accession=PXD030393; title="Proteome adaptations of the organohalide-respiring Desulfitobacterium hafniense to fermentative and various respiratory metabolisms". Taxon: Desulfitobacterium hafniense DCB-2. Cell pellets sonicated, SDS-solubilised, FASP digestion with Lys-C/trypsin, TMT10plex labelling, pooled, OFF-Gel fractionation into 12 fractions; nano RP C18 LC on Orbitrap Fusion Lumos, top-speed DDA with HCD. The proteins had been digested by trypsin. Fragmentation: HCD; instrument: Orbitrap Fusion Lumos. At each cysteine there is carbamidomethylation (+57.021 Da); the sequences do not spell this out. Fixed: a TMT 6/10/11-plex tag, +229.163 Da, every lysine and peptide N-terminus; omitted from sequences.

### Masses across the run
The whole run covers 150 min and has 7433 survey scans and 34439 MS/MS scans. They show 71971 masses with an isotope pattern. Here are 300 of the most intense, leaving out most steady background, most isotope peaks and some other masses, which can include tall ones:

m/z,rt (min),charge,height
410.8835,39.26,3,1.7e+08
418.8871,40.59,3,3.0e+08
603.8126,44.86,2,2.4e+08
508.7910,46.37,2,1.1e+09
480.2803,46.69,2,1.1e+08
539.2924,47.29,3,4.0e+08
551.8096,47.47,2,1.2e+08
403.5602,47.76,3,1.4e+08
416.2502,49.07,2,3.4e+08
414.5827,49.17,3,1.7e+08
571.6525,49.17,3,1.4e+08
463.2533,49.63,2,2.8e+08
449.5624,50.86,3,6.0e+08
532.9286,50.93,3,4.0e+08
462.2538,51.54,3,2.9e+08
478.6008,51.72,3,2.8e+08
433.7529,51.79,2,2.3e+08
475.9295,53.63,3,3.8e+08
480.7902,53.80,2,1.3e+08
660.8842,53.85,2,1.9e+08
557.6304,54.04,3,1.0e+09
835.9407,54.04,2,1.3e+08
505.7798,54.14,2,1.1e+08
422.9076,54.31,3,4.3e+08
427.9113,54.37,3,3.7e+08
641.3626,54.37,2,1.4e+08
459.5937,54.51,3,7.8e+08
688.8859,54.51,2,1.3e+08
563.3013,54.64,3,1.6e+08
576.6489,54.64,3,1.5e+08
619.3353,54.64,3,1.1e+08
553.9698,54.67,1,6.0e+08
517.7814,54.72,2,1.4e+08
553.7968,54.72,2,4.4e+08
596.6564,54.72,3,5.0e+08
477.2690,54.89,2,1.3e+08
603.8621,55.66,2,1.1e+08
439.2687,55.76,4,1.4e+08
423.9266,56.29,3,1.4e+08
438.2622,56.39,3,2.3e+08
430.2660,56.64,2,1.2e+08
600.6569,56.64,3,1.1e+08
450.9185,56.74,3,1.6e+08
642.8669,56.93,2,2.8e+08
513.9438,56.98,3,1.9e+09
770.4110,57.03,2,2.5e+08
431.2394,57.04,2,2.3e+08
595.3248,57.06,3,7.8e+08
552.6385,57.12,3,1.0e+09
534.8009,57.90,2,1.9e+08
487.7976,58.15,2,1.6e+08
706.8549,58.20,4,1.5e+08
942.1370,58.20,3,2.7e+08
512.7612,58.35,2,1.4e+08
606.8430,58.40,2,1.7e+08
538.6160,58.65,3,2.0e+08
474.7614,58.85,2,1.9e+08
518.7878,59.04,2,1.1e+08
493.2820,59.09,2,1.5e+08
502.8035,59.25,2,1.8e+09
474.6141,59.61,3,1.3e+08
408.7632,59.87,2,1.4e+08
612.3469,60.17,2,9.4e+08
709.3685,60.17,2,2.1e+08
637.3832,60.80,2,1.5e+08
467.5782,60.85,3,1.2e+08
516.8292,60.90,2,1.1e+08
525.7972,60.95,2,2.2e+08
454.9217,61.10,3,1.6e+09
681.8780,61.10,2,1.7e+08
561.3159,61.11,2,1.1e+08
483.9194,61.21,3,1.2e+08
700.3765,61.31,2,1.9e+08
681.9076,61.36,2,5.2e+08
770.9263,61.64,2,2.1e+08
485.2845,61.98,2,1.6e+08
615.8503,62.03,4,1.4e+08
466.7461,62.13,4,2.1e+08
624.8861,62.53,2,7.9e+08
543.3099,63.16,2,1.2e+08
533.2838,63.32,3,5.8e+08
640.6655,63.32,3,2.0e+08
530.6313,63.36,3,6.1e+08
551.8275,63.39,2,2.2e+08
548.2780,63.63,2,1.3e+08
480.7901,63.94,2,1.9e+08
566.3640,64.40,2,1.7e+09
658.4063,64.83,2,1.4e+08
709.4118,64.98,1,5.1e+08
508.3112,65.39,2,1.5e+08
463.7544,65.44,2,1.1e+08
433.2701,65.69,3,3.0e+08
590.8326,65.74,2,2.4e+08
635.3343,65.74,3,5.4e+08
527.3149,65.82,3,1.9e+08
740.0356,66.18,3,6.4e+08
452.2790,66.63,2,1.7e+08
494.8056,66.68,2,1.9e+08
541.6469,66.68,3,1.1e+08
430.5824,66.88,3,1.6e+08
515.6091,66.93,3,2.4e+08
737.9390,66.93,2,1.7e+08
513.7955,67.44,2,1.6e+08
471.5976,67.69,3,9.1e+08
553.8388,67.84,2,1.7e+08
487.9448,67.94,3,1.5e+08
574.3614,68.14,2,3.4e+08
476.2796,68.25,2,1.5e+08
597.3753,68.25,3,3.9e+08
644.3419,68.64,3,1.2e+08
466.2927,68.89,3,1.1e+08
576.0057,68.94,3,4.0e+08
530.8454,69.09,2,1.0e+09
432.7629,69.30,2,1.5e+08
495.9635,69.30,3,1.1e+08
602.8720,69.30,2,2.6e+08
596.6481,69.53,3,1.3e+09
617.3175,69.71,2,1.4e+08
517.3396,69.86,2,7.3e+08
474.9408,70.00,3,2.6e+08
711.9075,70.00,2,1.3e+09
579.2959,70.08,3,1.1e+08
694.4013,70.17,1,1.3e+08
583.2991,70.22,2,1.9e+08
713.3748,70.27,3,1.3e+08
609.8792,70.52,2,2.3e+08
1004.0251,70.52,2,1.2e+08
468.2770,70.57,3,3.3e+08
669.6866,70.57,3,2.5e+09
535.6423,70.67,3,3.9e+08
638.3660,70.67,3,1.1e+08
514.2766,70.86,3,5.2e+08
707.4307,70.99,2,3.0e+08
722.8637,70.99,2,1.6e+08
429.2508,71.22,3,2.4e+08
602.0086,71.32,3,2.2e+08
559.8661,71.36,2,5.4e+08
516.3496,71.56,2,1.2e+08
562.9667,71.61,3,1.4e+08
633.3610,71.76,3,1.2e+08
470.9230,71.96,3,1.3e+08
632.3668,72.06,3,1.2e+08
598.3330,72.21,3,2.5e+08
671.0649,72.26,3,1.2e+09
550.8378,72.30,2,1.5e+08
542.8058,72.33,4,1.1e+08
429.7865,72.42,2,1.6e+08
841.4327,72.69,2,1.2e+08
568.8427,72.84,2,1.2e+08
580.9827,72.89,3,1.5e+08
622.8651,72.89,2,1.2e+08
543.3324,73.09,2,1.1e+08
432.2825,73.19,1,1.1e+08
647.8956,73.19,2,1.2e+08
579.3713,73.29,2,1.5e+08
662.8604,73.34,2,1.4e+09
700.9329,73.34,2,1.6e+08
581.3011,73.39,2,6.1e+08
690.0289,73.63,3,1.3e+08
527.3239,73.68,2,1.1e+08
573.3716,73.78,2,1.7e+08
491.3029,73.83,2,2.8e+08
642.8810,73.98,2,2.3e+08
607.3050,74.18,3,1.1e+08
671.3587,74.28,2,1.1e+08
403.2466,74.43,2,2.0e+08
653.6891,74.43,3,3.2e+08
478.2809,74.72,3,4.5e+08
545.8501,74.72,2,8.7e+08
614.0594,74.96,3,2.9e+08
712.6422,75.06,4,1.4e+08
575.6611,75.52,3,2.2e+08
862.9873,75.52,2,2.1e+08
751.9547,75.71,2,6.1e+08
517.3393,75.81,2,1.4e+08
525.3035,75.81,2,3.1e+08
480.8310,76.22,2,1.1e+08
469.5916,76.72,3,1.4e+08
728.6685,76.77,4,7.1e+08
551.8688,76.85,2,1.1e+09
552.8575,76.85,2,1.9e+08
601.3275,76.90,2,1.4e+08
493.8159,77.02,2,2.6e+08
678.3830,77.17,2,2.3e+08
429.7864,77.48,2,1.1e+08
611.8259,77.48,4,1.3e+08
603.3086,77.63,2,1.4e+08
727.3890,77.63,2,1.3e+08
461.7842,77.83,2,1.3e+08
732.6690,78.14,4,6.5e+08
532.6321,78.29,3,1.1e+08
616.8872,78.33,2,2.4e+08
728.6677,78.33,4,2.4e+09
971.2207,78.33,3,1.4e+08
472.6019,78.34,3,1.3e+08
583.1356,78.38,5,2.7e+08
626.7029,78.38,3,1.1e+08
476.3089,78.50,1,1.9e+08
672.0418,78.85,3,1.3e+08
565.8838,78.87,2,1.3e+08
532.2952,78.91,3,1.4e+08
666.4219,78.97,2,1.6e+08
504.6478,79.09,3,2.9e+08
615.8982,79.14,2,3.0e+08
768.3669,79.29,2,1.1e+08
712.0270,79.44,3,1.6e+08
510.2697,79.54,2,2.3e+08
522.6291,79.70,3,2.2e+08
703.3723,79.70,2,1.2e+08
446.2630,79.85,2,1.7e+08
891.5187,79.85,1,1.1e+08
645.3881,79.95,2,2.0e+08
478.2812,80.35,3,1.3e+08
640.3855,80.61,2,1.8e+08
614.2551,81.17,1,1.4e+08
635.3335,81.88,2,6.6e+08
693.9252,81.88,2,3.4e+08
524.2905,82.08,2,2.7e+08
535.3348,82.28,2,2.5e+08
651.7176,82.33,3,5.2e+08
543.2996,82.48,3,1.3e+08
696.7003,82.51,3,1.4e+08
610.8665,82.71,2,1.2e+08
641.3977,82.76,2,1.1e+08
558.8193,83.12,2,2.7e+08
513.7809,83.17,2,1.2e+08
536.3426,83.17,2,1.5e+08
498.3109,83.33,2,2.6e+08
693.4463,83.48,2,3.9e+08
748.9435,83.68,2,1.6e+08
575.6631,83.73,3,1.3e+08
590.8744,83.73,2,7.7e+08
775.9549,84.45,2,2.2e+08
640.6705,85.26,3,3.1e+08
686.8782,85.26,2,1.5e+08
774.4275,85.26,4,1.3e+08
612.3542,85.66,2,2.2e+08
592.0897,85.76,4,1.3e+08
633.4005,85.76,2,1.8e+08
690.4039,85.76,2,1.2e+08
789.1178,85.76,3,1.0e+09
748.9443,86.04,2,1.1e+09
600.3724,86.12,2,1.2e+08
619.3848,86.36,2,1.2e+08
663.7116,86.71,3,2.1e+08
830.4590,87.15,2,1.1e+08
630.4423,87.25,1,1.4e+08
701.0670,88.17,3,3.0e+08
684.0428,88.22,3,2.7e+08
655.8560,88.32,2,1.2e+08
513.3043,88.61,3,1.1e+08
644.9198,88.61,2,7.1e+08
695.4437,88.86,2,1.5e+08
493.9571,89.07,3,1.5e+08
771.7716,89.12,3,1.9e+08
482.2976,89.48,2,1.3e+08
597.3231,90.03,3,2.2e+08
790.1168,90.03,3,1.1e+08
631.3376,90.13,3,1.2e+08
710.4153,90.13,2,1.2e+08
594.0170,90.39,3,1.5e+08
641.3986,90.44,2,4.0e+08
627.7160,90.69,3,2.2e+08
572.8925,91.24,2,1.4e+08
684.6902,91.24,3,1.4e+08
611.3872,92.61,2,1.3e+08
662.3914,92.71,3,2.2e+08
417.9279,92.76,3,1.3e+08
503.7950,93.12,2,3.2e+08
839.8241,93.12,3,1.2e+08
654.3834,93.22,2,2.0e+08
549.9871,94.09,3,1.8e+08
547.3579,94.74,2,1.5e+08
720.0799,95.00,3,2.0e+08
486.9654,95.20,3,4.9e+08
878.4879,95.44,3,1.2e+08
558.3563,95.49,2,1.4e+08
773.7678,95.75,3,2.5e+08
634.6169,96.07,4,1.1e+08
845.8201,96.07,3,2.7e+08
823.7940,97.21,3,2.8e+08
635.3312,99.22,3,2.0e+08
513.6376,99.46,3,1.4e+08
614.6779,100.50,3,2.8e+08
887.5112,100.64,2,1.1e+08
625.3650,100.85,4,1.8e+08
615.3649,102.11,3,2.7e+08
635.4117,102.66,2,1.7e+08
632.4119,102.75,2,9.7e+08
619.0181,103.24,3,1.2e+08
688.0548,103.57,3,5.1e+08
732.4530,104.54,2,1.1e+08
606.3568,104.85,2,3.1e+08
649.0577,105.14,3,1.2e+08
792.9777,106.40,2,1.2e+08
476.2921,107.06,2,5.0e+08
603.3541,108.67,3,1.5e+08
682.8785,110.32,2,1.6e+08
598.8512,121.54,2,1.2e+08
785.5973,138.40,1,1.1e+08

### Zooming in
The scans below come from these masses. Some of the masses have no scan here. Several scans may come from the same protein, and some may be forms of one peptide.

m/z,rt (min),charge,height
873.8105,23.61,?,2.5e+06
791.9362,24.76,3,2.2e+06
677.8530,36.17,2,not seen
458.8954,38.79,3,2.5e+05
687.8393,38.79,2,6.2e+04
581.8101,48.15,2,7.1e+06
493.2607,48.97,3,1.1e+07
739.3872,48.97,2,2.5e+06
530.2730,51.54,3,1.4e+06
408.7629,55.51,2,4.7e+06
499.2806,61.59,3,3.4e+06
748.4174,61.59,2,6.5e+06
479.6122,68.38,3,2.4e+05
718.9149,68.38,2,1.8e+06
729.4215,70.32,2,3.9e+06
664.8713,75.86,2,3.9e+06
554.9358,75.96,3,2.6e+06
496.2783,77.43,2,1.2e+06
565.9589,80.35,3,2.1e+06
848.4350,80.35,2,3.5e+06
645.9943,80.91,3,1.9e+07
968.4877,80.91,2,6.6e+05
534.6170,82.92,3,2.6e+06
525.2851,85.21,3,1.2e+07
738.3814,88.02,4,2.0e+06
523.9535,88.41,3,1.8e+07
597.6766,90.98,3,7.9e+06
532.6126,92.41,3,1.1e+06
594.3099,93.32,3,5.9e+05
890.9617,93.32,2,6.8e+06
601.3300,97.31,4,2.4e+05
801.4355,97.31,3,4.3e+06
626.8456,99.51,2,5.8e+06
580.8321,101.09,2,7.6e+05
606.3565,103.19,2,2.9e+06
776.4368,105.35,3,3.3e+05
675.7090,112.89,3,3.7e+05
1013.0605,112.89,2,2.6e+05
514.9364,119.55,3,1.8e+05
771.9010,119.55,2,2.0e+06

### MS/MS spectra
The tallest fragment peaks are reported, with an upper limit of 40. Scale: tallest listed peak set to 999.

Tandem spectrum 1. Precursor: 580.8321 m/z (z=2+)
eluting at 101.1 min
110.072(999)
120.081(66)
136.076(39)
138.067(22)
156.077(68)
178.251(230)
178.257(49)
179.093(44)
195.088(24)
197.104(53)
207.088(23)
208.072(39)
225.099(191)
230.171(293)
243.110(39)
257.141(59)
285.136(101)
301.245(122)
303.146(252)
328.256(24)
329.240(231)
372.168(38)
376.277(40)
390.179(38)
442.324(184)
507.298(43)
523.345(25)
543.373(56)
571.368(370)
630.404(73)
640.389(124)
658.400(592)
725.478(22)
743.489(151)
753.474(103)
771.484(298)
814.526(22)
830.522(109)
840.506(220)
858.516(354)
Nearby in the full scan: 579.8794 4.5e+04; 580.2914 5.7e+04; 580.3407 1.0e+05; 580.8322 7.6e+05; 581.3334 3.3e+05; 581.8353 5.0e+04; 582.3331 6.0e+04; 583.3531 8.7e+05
Shortlist:
* VLESLSHF | very high
Assignments:
110.07 imm(H)
120.08 imm(F)
197.10 internal SH-CO
207.09 internal SH-H2O
225.10 internal SH
230.17 whole tag
285.14 y2-H2O
301.25 a1
303.15 y2
329.24 b1
372.17 y3-H2O
390.18 y3
442.32 b2
543.37 a3
571.37 b3
630.40 a4
640.39 b4-H2O
658.40 b4
743.49 a5
753.47 b5-H2O
771.48 b5
830.52 a6
840.51 b6-H2O
858.52 b6

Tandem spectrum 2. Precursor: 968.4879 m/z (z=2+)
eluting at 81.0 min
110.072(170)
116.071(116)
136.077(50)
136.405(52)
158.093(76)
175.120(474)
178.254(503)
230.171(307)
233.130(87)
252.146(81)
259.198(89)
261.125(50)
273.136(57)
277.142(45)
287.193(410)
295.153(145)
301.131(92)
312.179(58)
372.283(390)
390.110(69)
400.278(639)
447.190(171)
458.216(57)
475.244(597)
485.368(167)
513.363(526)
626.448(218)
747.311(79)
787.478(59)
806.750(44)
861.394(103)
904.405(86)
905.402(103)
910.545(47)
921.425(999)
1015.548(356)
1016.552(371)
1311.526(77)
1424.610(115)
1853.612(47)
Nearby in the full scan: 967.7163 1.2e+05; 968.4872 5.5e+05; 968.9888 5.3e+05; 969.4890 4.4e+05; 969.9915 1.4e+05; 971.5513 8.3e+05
Shortlist:
* GIIICGGDPYADYHR | very high
Assignments:
110.07 imm(H)
136.08 imm(Y)
158.09 y1-NH3
175.12 y1
230.17 whole tag
233.13 internal PY-CO
259.20 a1
261.13 internal PY
273.14 internal YH-CO
287.19 b1
295.15 y2-NH3
301.13 internal YH
312.18 y2
372.28 a2
390.11 internal CGGD
400.28 b2
447.19 internal DPYA
458.22 y3-NH3
475.24 y3
485.37 a3
513.36 b3
626.45 b4
747.31 internal PYADYH
904.41 y7-NH3
921.43 y7
1015.55 b8
1016.55 b8 isotope

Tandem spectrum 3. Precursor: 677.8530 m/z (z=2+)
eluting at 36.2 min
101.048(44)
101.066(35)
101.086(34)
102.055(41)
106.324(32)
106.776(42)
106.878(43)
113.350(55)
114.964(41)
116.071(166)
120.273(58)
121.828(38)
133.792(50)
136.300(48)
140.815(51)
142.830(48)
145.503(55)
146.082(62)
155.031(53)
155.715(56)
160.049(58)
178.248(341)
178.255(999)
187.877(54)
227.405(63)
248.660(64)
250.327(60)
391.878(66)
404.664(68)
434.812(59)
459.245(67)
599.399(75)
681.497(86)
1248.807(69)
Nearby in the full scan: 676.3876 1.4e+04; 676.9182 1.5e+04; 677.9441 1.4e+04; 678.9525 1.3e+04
Shortlist: unknown

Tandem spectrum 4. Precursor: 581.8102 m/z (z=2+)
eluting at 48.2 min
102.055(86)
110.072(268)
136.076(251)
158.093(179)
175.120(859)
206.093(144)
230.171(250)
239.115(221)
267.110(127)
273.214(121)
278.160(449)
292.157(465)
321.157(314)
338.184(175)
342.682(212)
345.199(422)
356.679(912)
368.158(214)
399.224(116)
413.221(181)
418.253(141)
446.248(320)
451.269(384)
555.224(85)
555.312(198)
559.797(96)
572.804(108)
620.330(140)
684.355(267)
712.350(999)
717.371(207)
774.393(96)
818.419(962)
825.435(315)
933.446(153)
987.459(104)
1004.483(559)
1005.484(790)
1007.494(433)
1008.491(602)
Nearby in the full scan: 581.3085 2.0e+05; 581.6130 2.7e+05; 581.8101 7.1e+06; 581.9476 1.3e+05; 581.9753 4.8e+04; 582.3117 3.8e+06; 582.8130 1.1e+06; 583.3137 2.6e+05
Shortlist:
* DTHEIYR | very high
Assignments:
102.06 imm(E)
110.07 imm(H)
136.08 imm(Y)
158.09 y1-NH3
175.12 y1
230.17 whole tag
239.12 internal TH
267.11 internal HE
321.16 y2-NH3
338.18 y2
345.20 b1
356.68 b4++
368.16 internal THE
413.22 b5++
418.25 a2
446.25 b2
451.27 y3
555.31 a3
572.80 p-H2O++
684.36 a4
712.35 b4
717.37 y5
818.42 y6
825.44 b5

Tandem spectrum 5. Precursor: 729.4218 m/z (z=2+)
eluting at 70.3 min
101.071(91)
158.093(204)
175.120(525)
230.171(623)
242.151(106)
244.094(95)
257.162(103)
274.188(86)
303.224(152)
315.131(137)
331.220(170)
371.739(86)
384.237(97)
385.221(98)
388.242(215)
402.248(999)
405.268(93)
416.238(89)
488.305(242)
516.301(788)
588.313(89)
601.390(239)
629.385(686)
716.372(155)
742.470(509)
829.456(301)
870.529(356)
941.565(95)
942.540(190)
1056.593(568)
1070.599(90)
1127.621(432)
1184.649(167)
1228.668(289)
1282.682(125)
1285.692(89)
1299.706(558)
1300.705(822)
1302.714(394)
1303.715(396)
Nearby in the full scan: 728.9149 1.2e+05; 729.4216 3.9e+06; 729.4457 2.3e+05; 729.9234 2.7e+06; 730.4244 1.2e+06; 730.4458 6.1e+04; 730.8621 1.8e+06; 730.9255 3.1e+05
Shortlist:
* TGQILQADQVR | very high
Assignments:
101.07 imm(Q)
158.09 y1-NH3
175.12 y1
230.17 whole tag
242.15 internal QI
244.09 internal DQ
257.16 y2-NH3
274.19 y2
303.22 a1
315.13 internal QAD
331.22 b1
384.24 y3-H2O
385.22 y3-NH3
388.24 b2
402.25 y3
488.31 a3
516.30 b3
588.31 y5
601.39 a4
629.39 b4
716.37 y6
742.47 b5
829.46 y7
870.53 b6
941.57 b7
942.54 y8
1056.59 b8
1070.60 y9
1127.62 y10
1184.65 b9

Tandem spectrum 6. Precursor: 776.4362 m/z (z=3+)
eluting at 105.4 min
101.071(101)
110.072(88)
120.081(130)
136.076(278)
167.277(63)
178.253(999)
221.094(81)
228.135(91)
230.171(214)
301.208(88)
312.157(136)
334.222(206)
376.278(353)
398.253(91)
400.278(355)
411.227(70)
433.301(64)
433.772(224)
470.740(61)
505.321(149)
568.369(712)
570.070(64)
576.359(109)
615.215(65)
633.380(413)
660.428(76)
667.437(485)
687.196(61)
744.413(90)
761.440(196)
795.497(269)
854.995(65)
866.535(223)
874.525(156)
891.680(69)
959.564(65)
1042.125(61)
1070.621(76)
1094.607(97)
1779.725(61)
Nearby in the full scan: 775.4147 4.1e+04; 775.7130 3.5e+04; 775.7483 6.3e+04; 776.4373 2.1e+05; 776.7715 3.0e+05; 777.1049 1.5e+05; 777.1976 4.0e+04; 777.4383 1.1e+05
Shortlist:
* AVPAVQAFGYGYLQGAEK | very high
Assignments:
101.07 imm(Q)
120.08 imm(F)
136.08 imm(Y)
221.09 internal GY
228.14 internal VQ
230.17 whole tag
301.21 b1
376.28 y1
400.28 b2
505.32 y2
568.37 b4
576.36 y3
633.38 y4
667.44 b5
744.41 y5-NH3
761.44 y5
795.50 b6
866.54 b7
874.53 y6
1070.62 b9
1094.61 y8

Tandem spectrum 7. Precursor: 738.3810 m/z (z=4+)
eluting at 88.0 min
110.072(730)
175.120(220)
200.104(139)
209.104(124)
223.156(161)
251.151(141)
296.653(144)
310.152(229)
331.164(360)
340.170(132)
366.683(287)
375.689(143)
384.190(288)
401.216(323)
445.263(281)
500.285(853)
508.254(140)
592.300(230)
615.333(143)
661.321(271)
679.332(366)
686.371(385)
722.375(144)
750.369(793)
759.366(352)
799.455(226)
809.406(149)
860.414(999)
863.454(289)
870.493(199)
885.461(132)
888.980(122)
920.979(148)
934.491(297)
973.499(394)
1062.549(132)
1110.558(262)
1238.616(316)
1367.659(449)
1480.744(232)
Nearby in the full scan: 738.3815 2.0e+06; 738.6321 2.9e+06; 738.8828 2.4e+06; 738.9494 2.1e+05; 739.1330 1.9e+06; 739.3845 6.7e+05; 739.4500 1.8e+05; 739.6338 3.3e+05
Shortlist:
* GTGM[+15.9949]SALAQVTAHIEGAHITGSDVPER | very high
Assignments:
110.07 imm(H)
175.12 y1
200.10 internal AQ
209.10 internal AH
223.16 internal HI-CO
251.15 internal HI
310.15 internal TAH
384.19 y3-NH3
401.22 y3
445.26 b3
500.29 y4
592.30 b4
615.33 b5-CH4SO
661.32 b5-H2O
679.33 b5
686.37 b6-CH4SO
722.38 a6
750.37 b6
759.37 y7
799.46 b7-CH4SO
809.41 y15++
860.41 y8
863.45 b7
870.49 b8-CH4SO
885.46 b16++
920.98 b17++
934.49 b8
973.50 y9
1062.55 b9
1110.56 y10
1238.62 y12
1367.66 y13
1480.74 y14

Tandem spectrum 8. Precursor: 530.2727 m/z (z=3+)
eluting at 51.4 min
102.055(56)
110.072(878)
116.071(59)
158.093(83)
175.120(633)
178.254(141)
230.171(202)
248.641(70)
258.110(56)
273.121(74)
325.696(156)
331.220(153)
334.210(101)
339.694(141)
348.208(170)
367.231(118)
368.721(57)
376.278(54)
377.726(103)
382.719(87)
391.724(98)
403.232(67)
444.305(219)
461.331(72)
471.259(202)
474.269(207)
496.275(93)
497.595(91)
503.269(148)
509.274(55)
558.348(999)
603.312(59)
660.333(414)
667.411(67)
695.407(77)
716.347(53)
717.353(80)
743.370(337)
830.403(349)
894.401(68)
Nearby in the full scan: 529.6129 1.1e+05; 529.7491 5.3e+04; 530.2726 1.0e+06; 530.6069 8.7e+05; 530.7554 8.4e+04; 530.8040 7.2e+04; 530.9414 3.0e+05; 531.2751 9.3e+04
Shortlist:
* TLNHSM[+15.9949]GEALDR | very high
Assignments:
102.06 imm(E)
110.07 imm(H)
158.09 y1-NH3
175.12 y1
230.17 whole tag
258.11 internal GEA
273.12 y2-NH3
331.22 b1
339.69 b4-NH3++
348.21 b4++
382.72 b5-H2O++
391.72 b5++
403.23 y3
444.31 b2
474.27 y4
558.35 b3
603.31 y5
660.33 y6
667.41 a4
695.41 b4
743.37 y7-CH4SO
830.40 y8-CH4SO
894.40 y8

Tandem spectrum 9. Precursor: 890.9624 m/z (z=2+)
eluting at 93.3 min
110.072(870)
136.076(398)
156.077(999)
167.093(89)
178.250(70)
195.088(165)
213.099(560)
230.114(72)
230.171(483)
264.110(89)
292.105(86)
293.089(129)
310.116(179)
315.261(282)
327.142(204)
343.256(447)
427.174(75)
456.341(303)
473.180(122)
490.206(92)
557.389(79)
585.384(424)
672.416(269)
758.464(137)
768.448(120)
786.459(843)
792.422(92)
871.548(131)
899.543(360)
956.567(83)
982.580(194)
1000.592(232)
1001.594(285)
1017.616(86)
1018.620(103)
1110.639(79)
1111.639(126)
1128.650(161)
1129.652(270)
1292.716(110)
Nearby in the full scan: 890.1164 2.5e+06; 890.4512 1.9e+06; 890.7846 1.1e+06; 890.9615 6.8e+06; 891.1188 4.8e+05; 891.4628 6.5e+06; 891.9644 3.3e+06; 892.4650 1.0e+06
Shortlist:
* ILESNLTQYYNGH | very high
Assignments:
110.07 imm(H)
136.08 imm(Y)
156.08 y1
195.09 y2-H2O
213.10 y2
230.11 internal TQ
230.17 whole tag
310.12 y3-NH3
315.26 a1
327.14 y3
343.26 b1
456.34 b2
473.18 y4-NH3
490.21 y4
557.39 a3
585.38 b3
672.42 b4
758.46 a5
768.45 b5-H2O
786.46 b5
871.55 a6
899.54 b6
982.58 b7-H2O
1000.59 b7
1001.59 b7 isotope
1110.64 b8-H2O
1128.65 b8

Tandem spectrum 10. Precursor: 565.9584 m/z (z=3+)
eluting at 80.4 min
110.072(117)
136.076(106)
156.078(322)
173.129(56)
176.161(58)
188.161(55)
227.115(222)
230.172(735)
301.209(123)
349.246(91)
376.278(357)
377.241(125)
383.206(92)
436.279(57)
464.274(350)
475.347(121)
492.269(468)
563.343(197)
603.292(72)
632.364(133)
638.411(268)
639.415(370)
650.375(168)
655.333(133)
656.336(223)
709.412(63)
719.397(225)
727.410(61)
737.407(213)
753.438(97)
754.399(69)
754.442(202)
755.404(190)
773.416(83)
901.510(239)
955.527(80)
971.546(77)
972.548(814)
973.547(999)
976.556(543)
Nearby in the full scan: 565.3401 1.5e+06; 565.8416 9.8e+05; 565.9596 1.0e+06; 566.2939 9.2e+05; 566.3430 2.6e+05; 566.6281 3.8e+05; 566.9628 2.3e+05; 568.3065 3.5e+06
Shortlist:
* AYVSSLDQGYGVAH | very high
Assignments:
110.07 imm(H)
136.08 imm(Y)
156.08 y1
227.12 y2
230.17 whole tag
301.21 b1
383.21 y4
436.28 a2
464.27 b2
563.34 b3
603.29 y6
632.36 b4-H2O
650.38 b4
709.41 a5
719.40 b5-H2O
737.41 b5

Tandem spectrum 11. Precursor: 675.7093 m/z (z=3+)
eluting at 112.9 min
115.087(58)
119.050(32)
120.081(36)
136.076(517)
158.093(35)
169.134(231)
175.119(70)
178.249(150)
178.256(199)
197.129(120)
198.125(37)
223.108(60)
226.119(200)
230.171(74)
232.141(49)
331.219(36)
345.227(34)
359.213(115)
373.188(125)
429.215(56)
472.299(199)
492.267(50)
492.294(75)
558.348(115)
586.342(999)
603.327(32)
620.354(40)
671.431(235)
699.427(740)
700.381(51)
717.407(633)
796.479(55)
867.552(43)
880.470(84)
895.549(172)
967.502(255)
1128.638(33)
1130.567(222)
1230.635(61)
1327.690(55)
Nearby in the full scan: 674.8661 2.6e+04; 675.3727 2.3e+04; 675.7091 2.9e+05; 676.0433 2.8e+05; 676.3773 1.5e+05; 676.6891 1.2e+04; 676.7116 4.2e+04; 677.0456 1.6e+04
Shortlist:
* ELNIPVYSYPQFLGR | very high
Assignments:
120.08 imm(F)
136.08 imm(Y)
158.09 y1-NH3
169.13 internal PV-CO
175.12 y1
197.13 internal PV
198.13 internal PQ-CO
226.12 internal PQ
230.17 whole tag
232.14 y2
331.22 a1
345.23 y3
359.21 b1
373.19 internal PQF
472.30 b2
492.29 y4
558.35 a3
586.34 b3
603.33 y5-NH3
620.35 y5
671.43 a4
699.43 b4
700.38 y6-NH3
717.41 y6
796.48 b5
867.55 a6
880.47 y7
895.55 b6
967.50 y8
1130.57 y9

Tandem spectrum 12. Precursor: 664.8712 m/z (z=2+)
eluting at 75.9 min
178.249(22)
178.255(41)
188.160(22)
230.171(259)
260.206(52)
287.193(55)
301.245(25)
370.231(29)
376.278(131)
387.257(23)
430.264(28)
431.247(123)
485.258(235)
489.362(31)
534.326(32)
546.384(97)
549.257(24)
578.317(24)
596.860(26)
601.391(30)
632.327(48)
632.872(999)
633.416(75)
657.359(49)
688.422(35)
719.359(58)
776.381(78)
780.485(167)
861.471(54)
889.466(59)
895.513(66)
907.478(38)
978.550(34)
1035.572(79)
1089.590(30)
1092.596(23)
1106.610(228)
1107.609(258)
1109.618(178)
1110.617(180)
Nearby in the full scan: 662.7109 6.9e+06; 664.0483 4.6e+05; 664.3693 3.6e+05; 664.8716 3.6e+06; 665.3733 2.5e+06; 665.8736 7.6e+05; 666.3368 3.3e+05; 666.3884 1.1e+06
Shortlist:
* GM[+15.9949]DFSGLK | very high
Assignments:
230.17 whole tag
287.19 b1
370.23 b2-CH4SO
376.28 y1
485.26 b3-CH4SO
489.36 y2
546.38 y3
549.26 b3
632.33 b4-CH4SO
632.87 p-CH4SO++
633.42 y4
719.36 b5-CH4SO
776.38 b6-CH4SO
780.49 y5
889.47 b7-CH4SO
895.51 y6
978.55 y7-CH4SO

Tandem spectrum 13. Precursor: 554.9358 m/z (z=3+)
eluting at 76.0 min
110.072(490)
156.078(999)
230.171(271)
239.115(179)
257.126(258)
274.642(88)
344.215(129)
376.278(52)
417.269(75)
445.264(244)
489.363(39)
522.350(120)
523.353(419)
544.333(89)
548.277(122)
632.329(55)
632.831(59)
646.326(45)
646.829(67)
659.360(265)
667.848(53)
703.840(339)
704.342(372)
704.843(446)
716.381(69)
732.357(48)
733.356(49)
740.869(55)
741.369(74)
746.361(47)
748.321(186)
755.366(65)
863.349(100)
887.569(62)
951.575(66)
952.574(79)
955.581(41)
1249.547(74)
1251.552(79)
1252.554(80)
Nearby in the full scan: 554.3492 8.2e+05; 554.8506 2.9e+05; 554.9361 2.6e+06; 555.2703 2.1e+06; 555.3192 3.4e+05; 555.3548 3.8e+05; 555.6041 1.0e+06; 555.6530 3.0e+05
Shortlist: not identified

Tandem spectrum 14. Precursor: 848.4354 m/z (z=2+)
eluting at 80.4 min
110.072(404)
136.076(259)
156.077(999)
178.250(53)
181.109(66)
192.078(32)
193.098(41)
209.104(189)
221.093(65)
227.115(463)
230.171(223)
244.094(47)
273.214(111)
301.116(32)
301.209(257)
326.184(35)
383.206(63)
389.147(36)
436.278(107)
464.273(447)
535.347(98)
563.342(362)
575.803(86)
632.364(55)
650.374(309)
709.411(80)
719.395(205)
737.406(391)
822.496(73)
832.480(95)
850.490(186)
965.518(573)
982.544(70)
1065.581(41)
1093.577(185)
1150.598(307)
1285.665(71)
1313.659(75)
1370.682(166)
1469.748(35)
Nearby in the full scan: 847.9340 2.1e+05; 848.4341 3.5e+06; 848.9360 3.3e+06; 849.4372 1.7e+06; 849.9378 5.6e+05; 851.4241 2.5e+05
The same neutral mass as scan 10, at another charge and at about the same time. The peaks in common include that scan's b1, b2, b3, b4, b5, y1, y2 and y4.
Shortlist:
* AYVSSLDQGYGVAH | very high
Assignments:
110.07 imm(H)
136.08 imm(Y)
156.08 y1
193.10 internal GY-CO
209.10 y2-H2O
221.09 internal GY
227.12 y2
230.17 whole tag
244.09 internal DQ
273.21 a1
301.12 internal DQG
301.21 b1
326.18 y3
383.21 y4
436.28 a2
464.27 b2
535.35 a3
563.34 b3
632.36 b4-H2O
650.37 b4
709.41 a5
719.40 b5-H2O
737.41 b5
822.50 a6
832.48 b6-H2O
850.49 b6
965.52 b7
1065.58 a8
1093.58 b8
1150.60 b9
1285.67 a10
1313.66 b10
1370.68 b11
1469.75 b12

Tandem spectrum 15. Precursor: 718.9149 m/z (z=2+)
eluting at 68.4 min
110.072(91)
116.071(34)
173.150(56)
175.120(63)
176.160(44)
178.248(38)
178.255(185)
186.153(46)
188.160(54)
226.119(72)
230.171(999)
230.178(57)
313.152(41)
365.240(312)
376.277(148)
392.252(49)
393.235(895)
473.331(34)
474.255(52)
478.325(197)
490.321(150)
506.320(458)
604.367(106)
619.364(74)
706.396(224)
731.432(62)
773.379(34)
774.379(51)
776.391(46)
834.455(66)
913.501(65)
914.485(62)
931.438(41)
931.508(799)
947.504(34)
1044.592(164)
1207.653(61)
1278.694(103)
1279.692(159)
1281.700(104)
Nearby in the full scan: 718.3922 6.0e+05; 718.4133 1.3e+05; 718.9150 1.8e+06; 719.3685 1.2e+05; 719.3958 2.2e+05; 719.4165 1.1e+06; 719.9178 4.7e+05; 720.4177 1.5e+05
Shortlist:
* YLPQSENK | very high
Assignments:
226.12 internal PQ
230.17 whole tag
313.15 internal PQS
365.24 a1
376.28 y1
393.24 b1
478.33 a2
490.32 y2
506.32 b2
619.36 y3
706.40 y4
731.43 b4
834.46 y5
913.50 y6-H2O
914.49 y6-NH3
931.51 y6
947.50 b6
1044.59 y7

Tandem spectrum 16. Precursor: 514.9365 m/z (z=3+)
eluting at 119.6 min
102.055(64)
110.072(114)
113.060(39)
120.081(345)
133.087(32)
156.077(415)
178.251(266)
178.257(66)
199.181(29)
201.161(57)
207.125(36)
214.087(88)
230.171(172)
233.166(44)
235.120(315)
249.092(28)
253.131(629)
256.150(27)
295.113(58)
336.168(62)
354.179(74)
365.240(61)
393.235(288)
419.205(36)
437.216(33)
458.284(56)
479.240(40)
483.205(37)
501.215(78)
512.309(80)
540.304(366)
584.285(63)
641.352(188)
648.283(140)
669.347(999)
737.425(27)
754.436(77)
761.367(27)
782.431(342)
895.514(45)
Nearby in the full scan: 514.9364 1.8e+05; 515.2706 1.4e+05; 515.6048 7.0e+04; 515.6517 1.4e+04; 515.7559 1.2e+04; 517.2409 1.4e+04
Shortlist:
* YFELLFM[+15.9949]TPH | very high
Assignments:
102.06 imm(E)
110.07 imm(H)
120.08 imm(F)
156.08 y1
230.17 whole tag
235.12 y2-H2O
249.09 internal M[+15.9949]T
253.13 y2
295.11 internal FM[+15.9949]
336.17 y3-H2O
354.18 y3
365.24 a1
393.24 b1
437.22 y4-CH4SO
483.21 y4-H2O
501.22 y4
512.31 a2
540.30 b2
584.29 y5-CH4SO
641.35 a3
648.28 y5
669.35 b3
754.44 a4
761.37 y6
782.43 b4
895.51 b5

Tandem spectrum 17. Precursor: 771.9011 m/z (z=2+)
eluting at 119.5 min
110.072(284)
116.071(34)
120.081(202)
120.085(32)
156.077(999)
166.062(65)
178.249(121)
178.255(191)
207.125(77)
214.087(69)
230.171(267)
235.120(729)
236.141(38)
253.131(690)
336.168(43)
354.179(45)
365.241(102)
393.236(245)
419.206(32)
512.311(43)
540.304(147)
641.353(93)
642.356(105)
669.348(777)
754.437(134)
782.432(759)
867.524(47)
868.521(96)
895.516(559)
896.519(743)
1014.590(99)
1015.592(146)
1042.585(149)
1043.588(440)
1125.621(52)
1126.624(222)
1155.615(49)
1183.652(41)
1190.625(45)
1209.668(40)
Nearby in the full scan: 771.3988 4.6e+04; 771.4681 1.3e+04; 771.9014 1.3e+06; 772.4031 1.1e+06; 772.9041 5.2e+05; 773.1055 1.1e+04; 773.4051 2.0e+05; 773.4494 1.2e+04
Same neutral mass as scan 16, at another charge and at about the same time. Shared peaks include that scan's b1, b2, b3, b4, b5, y1, y2 and y3.
Shortlist:
* YFELLFM[+15.9949]TPH | very high
Assignments:
110.07 imm(H)
120.08 imm(F)
156.08 y1
230.17 whole tag
235.12 y2-H2O
253.13 y2
336.17 y3-H2O
354.18 y3
365.24 a1
393.24 b1
512.31 a2
540.30 b2
641.35 a3
669.35 b3
754.44 a4
782.43 b4
867.52 a5
895.52 b5
1014.59 a6
1042.59 b6
1125.62 b7-CH4SO

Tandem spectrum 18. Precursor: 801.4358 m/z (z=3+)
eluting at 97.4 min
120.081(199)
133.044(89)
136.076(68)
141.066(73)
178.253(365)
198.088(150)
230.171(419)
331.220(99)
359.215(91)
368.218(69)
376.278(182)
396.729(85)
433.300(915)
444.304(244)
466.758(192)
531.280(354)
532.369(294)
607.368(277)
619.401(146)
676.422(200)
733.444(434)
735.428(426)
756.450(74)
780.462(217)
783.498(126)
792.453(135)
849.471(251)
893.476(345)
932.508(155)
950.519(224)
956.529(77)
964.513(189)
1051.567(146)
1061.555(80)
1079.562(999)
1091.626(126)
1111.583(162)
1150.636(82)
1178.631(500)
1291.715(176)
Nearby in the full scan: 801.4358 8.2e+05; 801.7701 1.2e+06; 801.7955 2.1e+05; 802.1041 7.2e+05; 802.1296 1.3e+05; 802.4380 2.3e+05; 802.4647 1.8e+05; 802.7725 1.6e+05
Shortlist:
* TIYQGGTEVIFACGGSVGK | very high
Assignments:
120.08 imm(F)
133.04 imm(C(cam))
136.08 imm(Y)
230.17 whole tag
331.22 b1
376.28 y1
433.30 y2
444.30 b2
532.37 y3
607.37 b3
619.40 y4
676.42 y5
733.44 y6
735.43 b4
792.45 b5
849.47 b6
893.48 y7
932.51 b7-H2O
950.52 b7
964.51 y8
1051.57 a8
1061.56 b8-H2O
1079.56 b8
1111.58 y9
1150.64 a9
1178.63 b9
1291.72 b10

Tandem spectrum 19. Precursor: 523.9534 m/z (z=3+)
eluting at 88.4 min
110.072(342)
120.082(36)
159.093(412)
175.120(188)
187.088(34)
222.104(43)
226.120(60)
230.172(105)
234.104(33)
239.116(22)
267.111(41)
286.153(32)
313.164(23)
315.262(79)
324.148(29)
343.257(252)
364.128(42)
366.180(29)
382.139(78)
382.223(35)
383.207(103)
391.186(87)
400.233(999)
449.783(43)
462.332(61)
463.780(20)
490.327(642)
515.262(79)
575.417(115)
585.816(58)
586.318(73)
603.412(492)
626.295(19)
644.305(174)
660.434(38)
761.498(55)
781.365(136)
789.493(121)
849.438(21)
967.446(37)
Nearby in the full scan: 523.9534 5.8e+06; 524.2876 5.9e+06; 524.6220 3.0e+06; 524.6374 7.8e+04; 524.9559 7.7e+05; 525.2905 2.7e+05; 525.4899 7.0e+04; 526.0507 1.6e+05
Shortlist:
* IFIWHEDPQR | very high
Assignments:
110.07 imm(H)
120.08 imm(F)
159.09 imm(W)
175.12 y1
226.12 internal PQ
230.17 whole tag
239.12 internal HE-CO
267.11 internal HE
286.15 y2-NH3
315.26 a1
324.15 internal WH
343.26 b1
364.13 internal HED-H2O
382.14 internal HED
382.22 y3-H2O
383.21 y3-NH3
391.19 y6++
400.23 y3
462.33 a2
463.78 b5++
490.33 b2
515.26 y4
575.42 a3
585.82 b7++
586.32 b7++ isotope
603.41 b3
626.30 y5-H2O
644.31 y5
761.50 a4
781.37 y6
789.49 b4
967.45 y7

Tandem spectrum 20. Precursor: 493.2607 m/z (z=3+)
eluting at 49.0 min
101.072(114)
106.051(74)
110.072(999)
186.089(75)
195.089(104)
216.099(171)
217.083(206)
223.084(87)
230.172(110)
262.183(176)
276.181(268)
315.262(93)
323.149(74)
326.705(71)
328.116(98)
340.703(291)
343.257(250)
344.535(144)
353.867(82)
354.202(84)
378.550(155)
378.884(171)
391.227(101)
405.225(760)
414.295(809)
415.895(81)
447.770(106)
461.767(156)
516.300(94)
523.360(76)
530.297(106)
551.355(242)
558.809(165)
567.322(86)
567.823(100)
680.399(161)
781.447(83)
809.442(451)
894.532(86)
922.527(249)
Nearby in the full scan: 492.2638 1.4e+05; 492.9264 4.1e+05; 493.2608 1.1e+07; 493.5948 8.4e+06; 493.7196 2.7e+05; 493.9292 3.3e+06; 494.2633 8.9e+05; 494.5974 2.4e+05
Shortlist:
* IAHEEIHGQQS | very high
Assignments:
101.07 imm(Q)
106.05 y1
110.07 imm(H)
186.09 internal GQ
195.09 internal HG
216.10 y2-H2O
217.08 y2-NH3
230.17 whole tag
276.18 b3++
315.26 a1
323.15 internal HGQ
340.70 b4++
343.26 b1
405.23 b5++
414.30 b2
461.77 b6++
523.36 a3
530.30 b7++
551.36 b3
558.81 b8++
680.40 b4
781.45 a5
809.44 b5
894.53 a6
922.53 b6

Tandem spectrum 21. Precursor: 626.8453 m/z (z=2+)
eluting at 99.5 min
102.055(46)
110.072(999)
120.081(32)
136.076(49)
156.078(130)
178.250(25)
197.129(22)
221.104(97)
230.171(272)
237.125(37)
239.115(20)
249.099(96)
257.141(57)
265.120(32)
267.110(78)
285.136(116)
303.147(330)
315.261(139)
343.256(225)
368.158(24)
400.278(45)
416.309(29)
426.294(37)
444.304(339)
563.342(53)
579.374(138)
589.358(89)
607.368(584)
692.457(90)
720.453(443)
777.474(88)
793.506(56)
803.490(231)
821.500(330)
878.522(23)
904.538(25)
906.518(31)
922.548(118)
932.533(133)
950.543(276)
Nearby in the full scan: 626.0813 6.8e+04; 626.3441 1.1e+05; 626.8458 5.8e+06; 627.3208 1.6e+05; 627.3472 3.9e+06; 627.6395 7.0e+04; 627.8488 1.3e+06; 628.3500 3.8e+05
Shortlist:
* ITYLTEHF | very high
Assignments:
102.06 imm(E)
110.07 imm(H)
120.08 imm(F)
136.08 imm(Y)
230.17 whole tag
237.13 internal TY-CO
239.12 internal EH-CO
249.10 internal EH-H2O
265.12 internal TY
267.11 internal EH
285.14 y2-H2O
303.15 y2
315.26 a1
343.26 b1
368.16 internal TEH
416.31 a2
426.29 b2-H2O
444.30 b2
579.37 a3
589.36 b3-H2O
607.37 b3
692.46 a4
720.45 b4
793.51 a5
803.49 b5-H2O
821.50 b5
922.55 a6
932.53 b6-H2O
950.54 b6

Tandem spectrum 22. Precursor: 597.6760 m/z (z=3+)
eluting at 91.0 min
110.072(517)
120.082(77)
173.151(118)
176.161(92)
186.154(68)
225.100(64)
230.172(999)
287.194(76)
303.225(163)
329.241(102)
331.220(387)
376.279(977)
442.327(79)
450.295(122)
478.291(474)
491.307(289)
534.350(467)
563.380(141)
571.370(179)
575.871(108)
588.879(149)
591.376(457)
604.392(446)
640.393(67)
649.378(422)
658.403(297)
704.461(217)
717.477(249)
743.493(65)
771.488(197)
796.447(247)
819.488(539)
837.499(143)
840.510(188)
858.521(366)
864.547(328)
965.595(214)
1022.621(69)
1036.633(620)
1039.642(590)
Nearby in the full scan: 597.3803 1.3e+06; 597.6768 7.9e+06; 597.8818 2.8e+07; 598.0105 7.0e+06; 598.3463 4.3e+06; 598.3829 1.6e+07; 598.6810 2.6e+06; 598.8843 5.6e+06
Relative to scan 1, this peptide measures about 630.36 Da heavier. Shared peaks include scan 1's b1, b2, b3, b4, b5 and b6.
Shortlist:
* VLESLSHFN[+0.9840]GTK | very high
Assignments:
110.07 imm(H)
120.08 imm(F)
230.17 whole tag
329.24 b1
376.28 y1
442.33 b2
534.35 y3
571.37 b3
640.39 b4-H2O
649.38 y4
658.40 b4
743.49 a5
771.49 b5
796.45 y5
840.51 b6-H2O
858.52 b6

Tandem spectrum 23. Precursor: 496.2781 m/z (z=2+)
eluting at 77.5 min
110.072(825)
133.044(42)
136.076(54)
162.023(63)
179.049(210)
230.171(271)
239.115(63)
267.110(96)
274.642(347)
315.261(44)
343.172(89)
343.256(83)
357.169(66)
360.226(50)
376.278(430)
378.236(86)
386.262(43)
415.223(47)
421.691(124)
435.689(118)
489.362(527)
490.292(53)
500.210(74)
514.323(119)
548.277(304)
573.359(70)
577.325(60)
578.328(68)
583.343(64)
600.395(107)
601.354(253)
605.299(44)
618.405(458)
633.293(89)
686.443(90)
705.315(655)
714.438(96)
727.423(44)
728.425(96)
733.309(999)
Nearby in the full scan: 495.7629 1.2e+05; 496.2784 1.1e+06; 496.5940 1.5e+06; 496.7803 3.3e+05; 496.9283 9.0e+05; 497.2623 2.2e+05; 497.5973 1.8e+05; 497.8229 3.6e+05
Shortlist:
* VGQSLVC | high
Assignments:
133.04 imm(C(cam))
179.05 y1
230.17 whole tag
386.26 b2
514.32 b3
573.36 a4
583.34 b4-H2O
601.35 b4
686.44 a5
714.44 b5

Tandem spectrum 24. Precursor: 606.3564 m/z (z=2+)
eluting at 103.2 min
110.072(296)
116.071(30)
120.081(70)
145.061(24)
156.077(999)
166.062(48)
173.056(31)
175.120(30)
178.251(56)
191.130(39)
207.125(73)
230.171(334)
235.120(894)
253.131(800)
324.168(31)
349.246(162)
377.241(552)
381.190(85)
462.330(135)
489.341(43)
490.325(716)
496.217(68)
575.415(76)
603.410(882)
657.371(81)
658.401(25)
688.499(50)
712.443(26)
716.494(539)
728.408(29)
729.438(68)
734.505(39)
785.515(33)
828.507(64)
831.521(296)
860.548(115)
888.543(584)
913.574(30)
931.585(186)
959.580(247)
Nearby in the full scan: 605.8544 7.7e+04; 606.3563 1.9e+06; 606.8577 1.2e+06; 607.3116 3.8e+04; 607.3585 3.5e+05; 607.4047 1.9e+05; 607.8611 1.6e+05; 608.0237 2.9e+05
Shortlist:
* FILLDGAPH | very high
Assignments:
110.07 imm(H)
120.08 imm(F)
145.06 internal DG-CO
156.08 y1
173.06 internal DG
230.17 whole tag
235.12 y2-H2O
253.13 y2
324.17 y3
349.25 a1
377.24 b1
381.19 y4
462.33 a2
490.33 b2
496.22 y5
575.42 a3
603.41 b3
688.50 a4
716.49 b4
831.52 b5
860.55 a6
888.54 b6
931.59 a7
959.58 b7

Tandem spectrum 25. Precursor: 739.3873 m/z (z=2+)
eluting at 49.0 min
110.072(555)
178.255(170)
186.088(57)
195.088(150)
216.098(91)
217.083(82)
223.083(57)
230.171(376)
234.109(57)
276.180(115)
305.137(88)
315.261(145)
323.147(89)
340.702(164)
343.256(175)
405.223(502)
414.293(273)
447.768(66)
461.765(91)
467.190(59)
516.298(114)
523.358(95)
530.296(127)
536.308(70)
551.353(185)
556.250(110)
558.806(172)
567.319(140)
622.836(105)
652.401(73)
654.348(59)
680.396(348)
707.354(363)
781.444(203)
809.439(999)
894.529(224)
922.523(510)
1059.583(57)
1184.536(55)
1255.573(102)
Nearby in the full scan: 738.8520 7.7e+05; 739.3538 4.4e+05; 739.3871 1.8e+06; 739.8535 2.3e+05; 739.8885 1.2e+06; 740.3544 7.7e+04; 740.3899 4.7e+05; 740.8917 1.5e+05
Same neutral mass as scan 20, at another charge and at about the same time. Shared peaks include that scan's b3, b4, b5, b5++, b6, b6++, b7++ and b8++.
Shortlist:
* IAHEEIHGQQS | very high
Assignments:
110.07 imm(H)
186.09 internal GQ
195.09 internal HG
216.10 y2-H2O
217.08 y2-NH3
230.17 whole tag
234.11 y2
315.26 a1
323.15 internal HGQ
343.26 b1
405.22 b5++
414.29 b2
461.77 b6++
467.19 internal AHEE
523.36 a3
530.30 b7++
551.35 b3
556.25 y5
558.81 b8++
622.84 b9++
652.40 a4
680.40 b4
781.44 a5
809.44 b5
894.53 a6
922.52 b6
1059.58 b7

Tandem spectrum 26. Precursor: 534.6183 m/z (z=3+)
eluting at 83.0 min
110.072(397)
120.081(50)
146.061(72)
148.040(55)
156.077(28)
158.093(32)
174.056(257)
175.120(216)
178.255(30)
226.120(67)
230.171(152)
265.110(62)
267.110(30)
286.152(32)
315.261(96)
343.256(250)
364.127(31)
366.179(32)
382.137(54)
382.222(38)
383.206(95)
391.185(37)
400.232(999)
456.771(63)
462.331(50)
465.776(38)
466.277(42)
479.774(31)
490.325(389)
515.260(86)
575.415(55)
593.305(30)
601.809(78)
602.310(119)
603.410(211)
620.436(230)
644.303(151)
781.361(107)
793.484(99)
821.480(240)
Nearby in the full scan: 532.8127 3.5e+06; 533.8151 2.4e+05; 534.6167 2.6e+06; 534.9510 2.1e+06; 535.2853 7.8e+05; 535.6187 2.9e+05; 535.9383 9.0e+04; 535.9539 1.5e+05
Against scan 19, this peptide measures about 31.99 Da heavier. Shared peaks include that scan's b2, b3, y1, y3, y4, y5, y6 and y6++. Moved by the same mass, divided by the ion's charge: scan 19's b4 to 821.48, b5++ to 479.77, b7++ to 601.81.
Shortlist:
* IFIW[+31.9898]HEDPQR | high
Assignments:
110.07 imm(H)
120.08 imm(F)
158.09 y1-NH3
175.12 y1
226.12 internal PQ
230.17 whole tag
267.11 internal HE
286.15 y2-NH3
315.26 a1
343.26 b1
364.13 internal HED-H2O
382.14 internal HED
382.22 y3-H2O
383.21 y3-NH3
391.19 y6++
400.23 y3
462.33 a2
479.77 b5++
490.33 b2
515.26 y4
575.42 a3
601.81 b7++
603.41 b3
644.30 y5
781.36 y6
793.48 a4
821.48 b4

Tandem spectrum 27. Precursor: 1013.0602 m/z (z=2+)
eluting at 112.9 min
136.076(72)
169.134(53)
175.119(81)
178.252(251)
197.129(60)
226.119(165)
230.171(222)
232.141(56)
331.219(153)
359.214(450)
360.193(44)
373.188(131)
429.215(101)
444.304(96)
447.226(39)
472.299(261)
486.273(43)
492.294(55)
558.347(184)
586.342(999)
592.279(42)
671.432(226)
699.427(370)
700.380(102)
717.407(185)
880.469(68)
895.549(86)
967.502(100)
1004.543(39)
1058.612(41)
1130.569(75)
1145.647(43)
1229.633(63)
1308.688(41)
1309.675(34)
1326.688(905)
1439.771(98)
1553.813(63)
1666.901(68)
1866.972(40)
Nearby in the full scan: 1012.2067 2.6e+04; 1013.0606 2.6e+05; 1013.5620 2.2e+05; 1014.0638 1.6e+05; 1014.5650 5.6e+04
The same neutral mass as scan 11, at another charge and at about the same time. The peaks in common include that scan's b6, y1, y2, y4, y6, y7, y8 and y9.
Shortlist:
* ELNIPVYSYPQFLGR | very high
Assignments:
136.08 imm(Y)
169.13 internal PV-CO
175.12 y1
197.13 internal PV
226.12 internal PQ
230.17 whole tag
232.14 y2
331.22 a1
359.21 b1
360.19 internal PVY
373.19 internal PQF
444.30 a2
447.23 internal PVYS
472.30 b2
486.27 internal PQFL
492.29 y4
558.35 a3
586.34 b3
671.43 a4
699.43 b4
700.38 y6-NH3
717.41 y6
880.47 y7
895.55 b6
967.50 y8
1004.54 p-NH3++
1058.61 b7
1130.57 y9
1145.65 b8
1229.63 y10
1326.69 y11
1439.77 y12
1553.81 y13
1666.90 y14

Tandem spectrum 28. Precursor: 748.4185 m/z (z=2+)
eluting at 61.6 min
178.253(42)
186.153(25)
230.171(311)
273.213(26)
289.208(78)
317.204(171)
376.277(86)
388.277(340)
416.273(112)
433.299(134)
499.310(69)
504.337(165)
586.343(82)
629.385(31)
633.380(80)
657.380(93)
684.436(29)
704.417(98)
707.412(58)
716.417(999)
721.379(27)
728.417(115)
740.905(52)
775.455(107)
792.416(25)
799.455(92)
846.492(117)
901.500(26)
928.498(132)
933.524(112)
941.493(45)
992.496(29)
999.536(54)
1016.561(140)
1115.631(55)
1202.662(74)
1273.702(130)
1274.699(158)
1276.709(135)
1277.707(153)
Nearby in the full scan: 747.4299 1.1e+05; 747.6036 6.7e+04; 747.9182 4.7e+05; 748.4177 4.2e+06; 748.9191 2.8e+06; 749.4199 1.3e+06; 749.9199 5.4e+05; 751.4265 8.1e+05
Shortlist:
* SVM[+15.9949]SAAAEAGK | very high
Assignments:
230.17 whole tag
289.21 a1
317.20 b1
376.28 y1
388.28 a2
416.27 b2
433.30 y2
499.31 b3-CH4SO
504.34 y3
586.34 b4-CH4SO
633.38 y4
657.38 b5-CH4SO
704.42 y5
716.42 p-CH4SO++
721.38 b5
728.42 b6-CH4SO
775.46 y6
792.42 b6
799.46 b7-CH4SO
846.49 y7
928.50 b8-CH4SO
933.52 y8
992.50 b8
999.54 b9-CH4SO
1016.56 y9-CH4SO
1115.63 y10-CH4SO

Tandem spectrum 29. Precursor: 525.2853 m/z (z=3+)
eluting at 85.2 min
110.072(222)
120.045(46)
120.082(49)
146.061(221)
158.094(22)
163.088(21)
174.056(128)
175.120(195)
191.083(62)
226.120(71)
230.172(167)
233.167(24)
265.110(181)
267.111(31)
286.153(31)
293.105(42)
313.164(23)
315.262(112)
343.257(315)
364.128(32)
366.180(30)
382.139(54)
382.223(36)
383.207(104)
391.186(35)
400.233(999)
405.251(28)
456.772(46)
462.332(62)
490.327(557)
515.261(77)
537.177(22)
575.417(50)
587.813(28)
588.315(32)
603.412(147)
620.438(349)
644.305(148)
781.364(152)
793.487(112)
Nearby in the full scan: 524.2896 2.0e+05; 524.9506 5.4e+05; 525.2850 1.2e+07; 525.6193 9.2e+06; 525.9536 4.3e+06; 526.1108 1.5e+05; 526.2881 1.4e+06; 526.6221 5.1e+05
Relative to scan 19, this peptide measures about 4.00 Da heavier. The peaks in common include scan 19's b2, b3, y1, y3, y4, y5, y6 and y6++. Shifted by that mass, divided by the ion's charge: scan 19's b4 to 793.49, b7++ to 587.81.
Shortlist:
* IFIW[+3.9949]HEDPQR | high
Assignments:
110.07 imm(H)
120.08 imm(F)
158.09 y1-NH3
175.12 y1
226.12 internal PQ
230.17 whole tag
267.11 internal HE
286.15 y2-NH3
315.26 a1
343.26 b1
364.13 internal HED-H2O
382.14 internal HED
382.22 y3-H2O
383.21 y3-NH3
391.19 y6++
400.23 y3
456.77 b5-H2O++
462.33 a2
490.33 b2
515.26 y4
575.42 a3
587.81 b7++
588.32 b7++ isotope
603.41 b3
644.31 y5
781.36 y6
793.49 b4

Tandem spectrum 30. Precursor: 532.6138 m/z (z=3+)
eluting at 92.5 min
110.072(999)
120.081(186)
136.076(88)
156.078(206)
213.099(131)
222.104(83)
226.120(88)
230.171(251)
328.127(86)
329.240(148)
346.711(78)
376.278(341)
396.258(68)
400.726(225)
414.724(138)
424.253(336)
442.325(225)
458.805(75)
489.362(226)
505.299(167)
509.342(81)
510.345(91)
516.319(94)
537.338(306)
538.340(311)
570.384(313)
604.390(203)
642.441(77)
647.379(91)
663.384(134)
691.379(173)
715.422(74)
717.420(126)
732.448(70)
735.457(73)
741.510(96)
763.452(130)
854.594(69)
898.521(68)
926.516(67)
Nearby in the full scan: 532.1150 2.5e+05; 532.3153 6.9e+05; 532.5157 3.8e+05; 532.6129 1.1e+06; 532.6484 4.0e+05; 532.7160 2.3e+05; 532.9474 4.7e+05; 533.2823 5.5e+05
Shortlist:
* AFGWHVIEVDGH | very high
Assignments:
110.07 imm(H)
120.08 imm(F)
156.08 y1
213.10 y2
230.17 whole tag
328.13 y3
414.72 b5++
505.30 b3
663.38 a4
691.38 b4

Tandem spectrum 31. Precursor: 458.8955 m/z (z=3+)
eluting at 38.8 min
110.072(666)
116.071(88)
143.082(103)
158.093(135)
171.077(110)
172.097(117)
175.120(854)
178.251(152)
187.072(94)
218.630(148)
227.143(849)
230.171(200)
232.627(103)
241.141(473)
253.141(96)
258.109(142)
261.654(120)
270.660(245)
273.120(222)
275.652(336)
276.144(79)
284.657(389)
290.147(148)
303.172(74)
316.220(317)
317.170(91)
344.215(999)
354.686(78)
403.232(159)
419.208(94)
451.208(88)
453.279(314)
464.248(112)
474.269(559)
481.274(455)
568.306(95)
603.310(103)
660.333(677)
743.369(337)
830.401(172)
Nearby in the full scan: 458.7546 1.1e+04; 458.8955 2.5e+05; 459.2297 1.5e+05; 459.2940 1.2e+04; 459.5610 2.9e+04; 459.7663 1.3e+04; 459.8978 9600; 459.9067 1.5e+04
Compared with scan 8, the neutral mass is about 214.13 Da lighter. Recurring here: that scan's y1, y3, y4, y5 and y6. Shifted by that mass, divided by the ion's charge: scan 8's b3 to 344.22 (b1 here), b4 to 481.27 (b2 here), b4++ to 241.14 (b2++ here), b5++ to 284.66 (b3++ here).
Shortlist:
* NHSM[+15.9949]GEALDR | very high
Assignments:
110.07 imm(H)
158.09 y1-NH3
175.12 y1
187.07 internal GE
230.17 whole tag
232.63 b2-NH3++
241.14 b2++
258.11 internal GEA
273.12 y2-NH3
275.65 b3-H2O++
276.14 b3-NH3++
284.66 b3++
290.15 y2
316.22 a1
344.22 b1
403.23 y3
451.21 b6++
453.28 a2
464.25 b2-NH3
474.27 y4
481.27 b2
568.31 b3
603.31 y5
660.33 y6
743.37 y7-CH4SO
830.40 y8-CH4SO

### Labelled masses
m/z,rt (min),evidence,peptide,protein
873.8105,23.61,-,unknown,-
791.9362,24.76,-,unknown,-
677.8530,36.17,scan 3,unknown,-
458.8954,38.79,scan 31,NHSM[+15.9949]GEALDR,Outer membrane efflux protein (B8FWI3)
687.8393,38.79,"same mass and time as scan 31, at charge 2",NHSM[+15.9949]GEALDR,Outer membrane efflux protein (B8FWI3)
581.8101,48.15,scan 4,DTHEIYR,Nitrilase/cyanide hydratase and apolipoprotein N-acyltransferase (B8G0V2)
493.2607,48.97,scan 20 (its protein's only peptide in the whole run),IAHEEIHGQQS,panD (rests on one peptide)
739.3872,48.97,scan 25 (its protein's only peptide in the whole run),IAHEEIHGQQS,panD (rests on one peptide)
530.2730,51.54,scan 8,TLNHSM[+15.9949]GEALDR,Outer membrane efflux protein (B8FWI3)
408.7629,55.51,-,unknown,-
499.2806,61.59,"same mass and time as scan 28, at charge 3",SVM[+15.9949]SAAAEAGK,Basic membrane lipoprotein (B8FSS9)
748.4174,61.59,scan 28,SVM[+15.9949]SAAAEAGK,Basic membrane lipoprotein (B8FSS9)
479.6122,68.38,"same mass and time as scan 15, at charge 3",YLPQSENK,menD
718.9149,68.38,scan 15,YLPQSENK,menD
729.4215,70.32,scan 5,TGQILQADQVR,5-carboxymethyl-2-hydroxymuconate Delta-isomerase (B8G018)
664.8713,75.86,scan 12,GM[+15.9949]DFSGLK,menD
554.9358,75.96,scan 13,unknown,-
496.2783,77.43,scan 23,VGQSLVC,murC
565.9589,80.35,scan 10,AYVSSLDQGYGVAH,menD
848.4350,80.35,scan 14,AYVSSLDQGYGVAH,menD
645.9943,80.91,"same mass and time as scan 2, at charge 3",GIIICGGDPYADYHR,menD
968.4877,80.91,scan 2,GIIICGGDPYADYHR,menD
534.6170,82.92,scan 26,IFIW[+31.9898]HEDPQR,murC
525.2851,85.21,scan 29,IFIW[+3.9949]HEDPQR,murC
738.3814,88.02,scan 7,GTGM[+15.9949]SALAQVTAHIEGAHITGSDVPER,murC
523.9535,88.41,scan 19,IFIWHEDPQR,murC
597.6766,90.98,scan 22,VLESLSHFN[+0.9840]GTK,murC
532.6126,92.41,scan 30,AFGWHVIEVDGH,Transketolase domain protein (B8FYY8)
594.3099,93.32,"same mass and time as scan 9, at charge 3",ILESNLTQYYNGH,Outer membrane efflux protein (B8FWI3)
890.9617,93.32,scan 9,ILESNLTQYYNGH,Outer membrane efflux protein (B8FWI3)
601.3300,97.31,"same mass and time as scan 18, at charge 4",TIYQGGTEVIFACGGSVGK,Basic membrane lipoprotein (B8FSS9)
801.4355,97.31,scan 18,TIYQGGTEVIFACGGSVGK,Basic membrane lipoprotein (B8FSS9)
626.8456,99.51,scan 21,ITYLTEHF,rpsO
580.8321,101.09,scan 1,VLESLSHF,murC
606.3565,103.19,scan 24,FILLDGAPH,Basic membrane lipoprotein (B8FSS9)
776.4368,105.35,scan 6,AVPAVQAFGYGYLQGAEK,Basic membrane lipoprotein (B8FSS9)
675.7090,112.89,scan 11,ELNIPVYSYPQFLGR,murC
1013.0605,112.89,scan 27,ELNIPVYSYPQFLGR,murC
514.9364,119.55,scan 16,YFELLFM[+15.9949]TPH,menD
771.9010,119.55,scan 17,YFELLFM[+15.9949]TPH,menD

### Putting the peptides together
- Scans 1, 7, 11, 19, 22, 23, 26, 27 and 29: 6 peptides of UDP-N-acetylmuramate--L-alanine ligase (murC, Q24ZG1). These scans cover residues 12-38, 84-98, 210-219, 295-306 and 443-449 of its 449 residues.
- Scans 2, 10, 12, 14, 15, 16 and 17: 5 peptides of 2-succinyl-5-enolpyruvyl-6-hydroxy-3-cyclohexene-1-carboxylate synthase (menD, B8FTY8). These scans cover residues 149-162, 210-224 and 473-498 of its 550 residues.
- Scans 6, 18, 24 and 28: 4 peptides of Basic membrane lipoprotein (Dhaf_2259, B8FSS9). These scans cover residues 130-138, 184-201 and 235-264 of its 394 residues.
- Scans 8, 9 and 31: 3 peptides of Outer membrane efflux protein (Dhaf_4480, B8FWI3). These scans cover residues 94-106 and 189-200 of its 372 residues.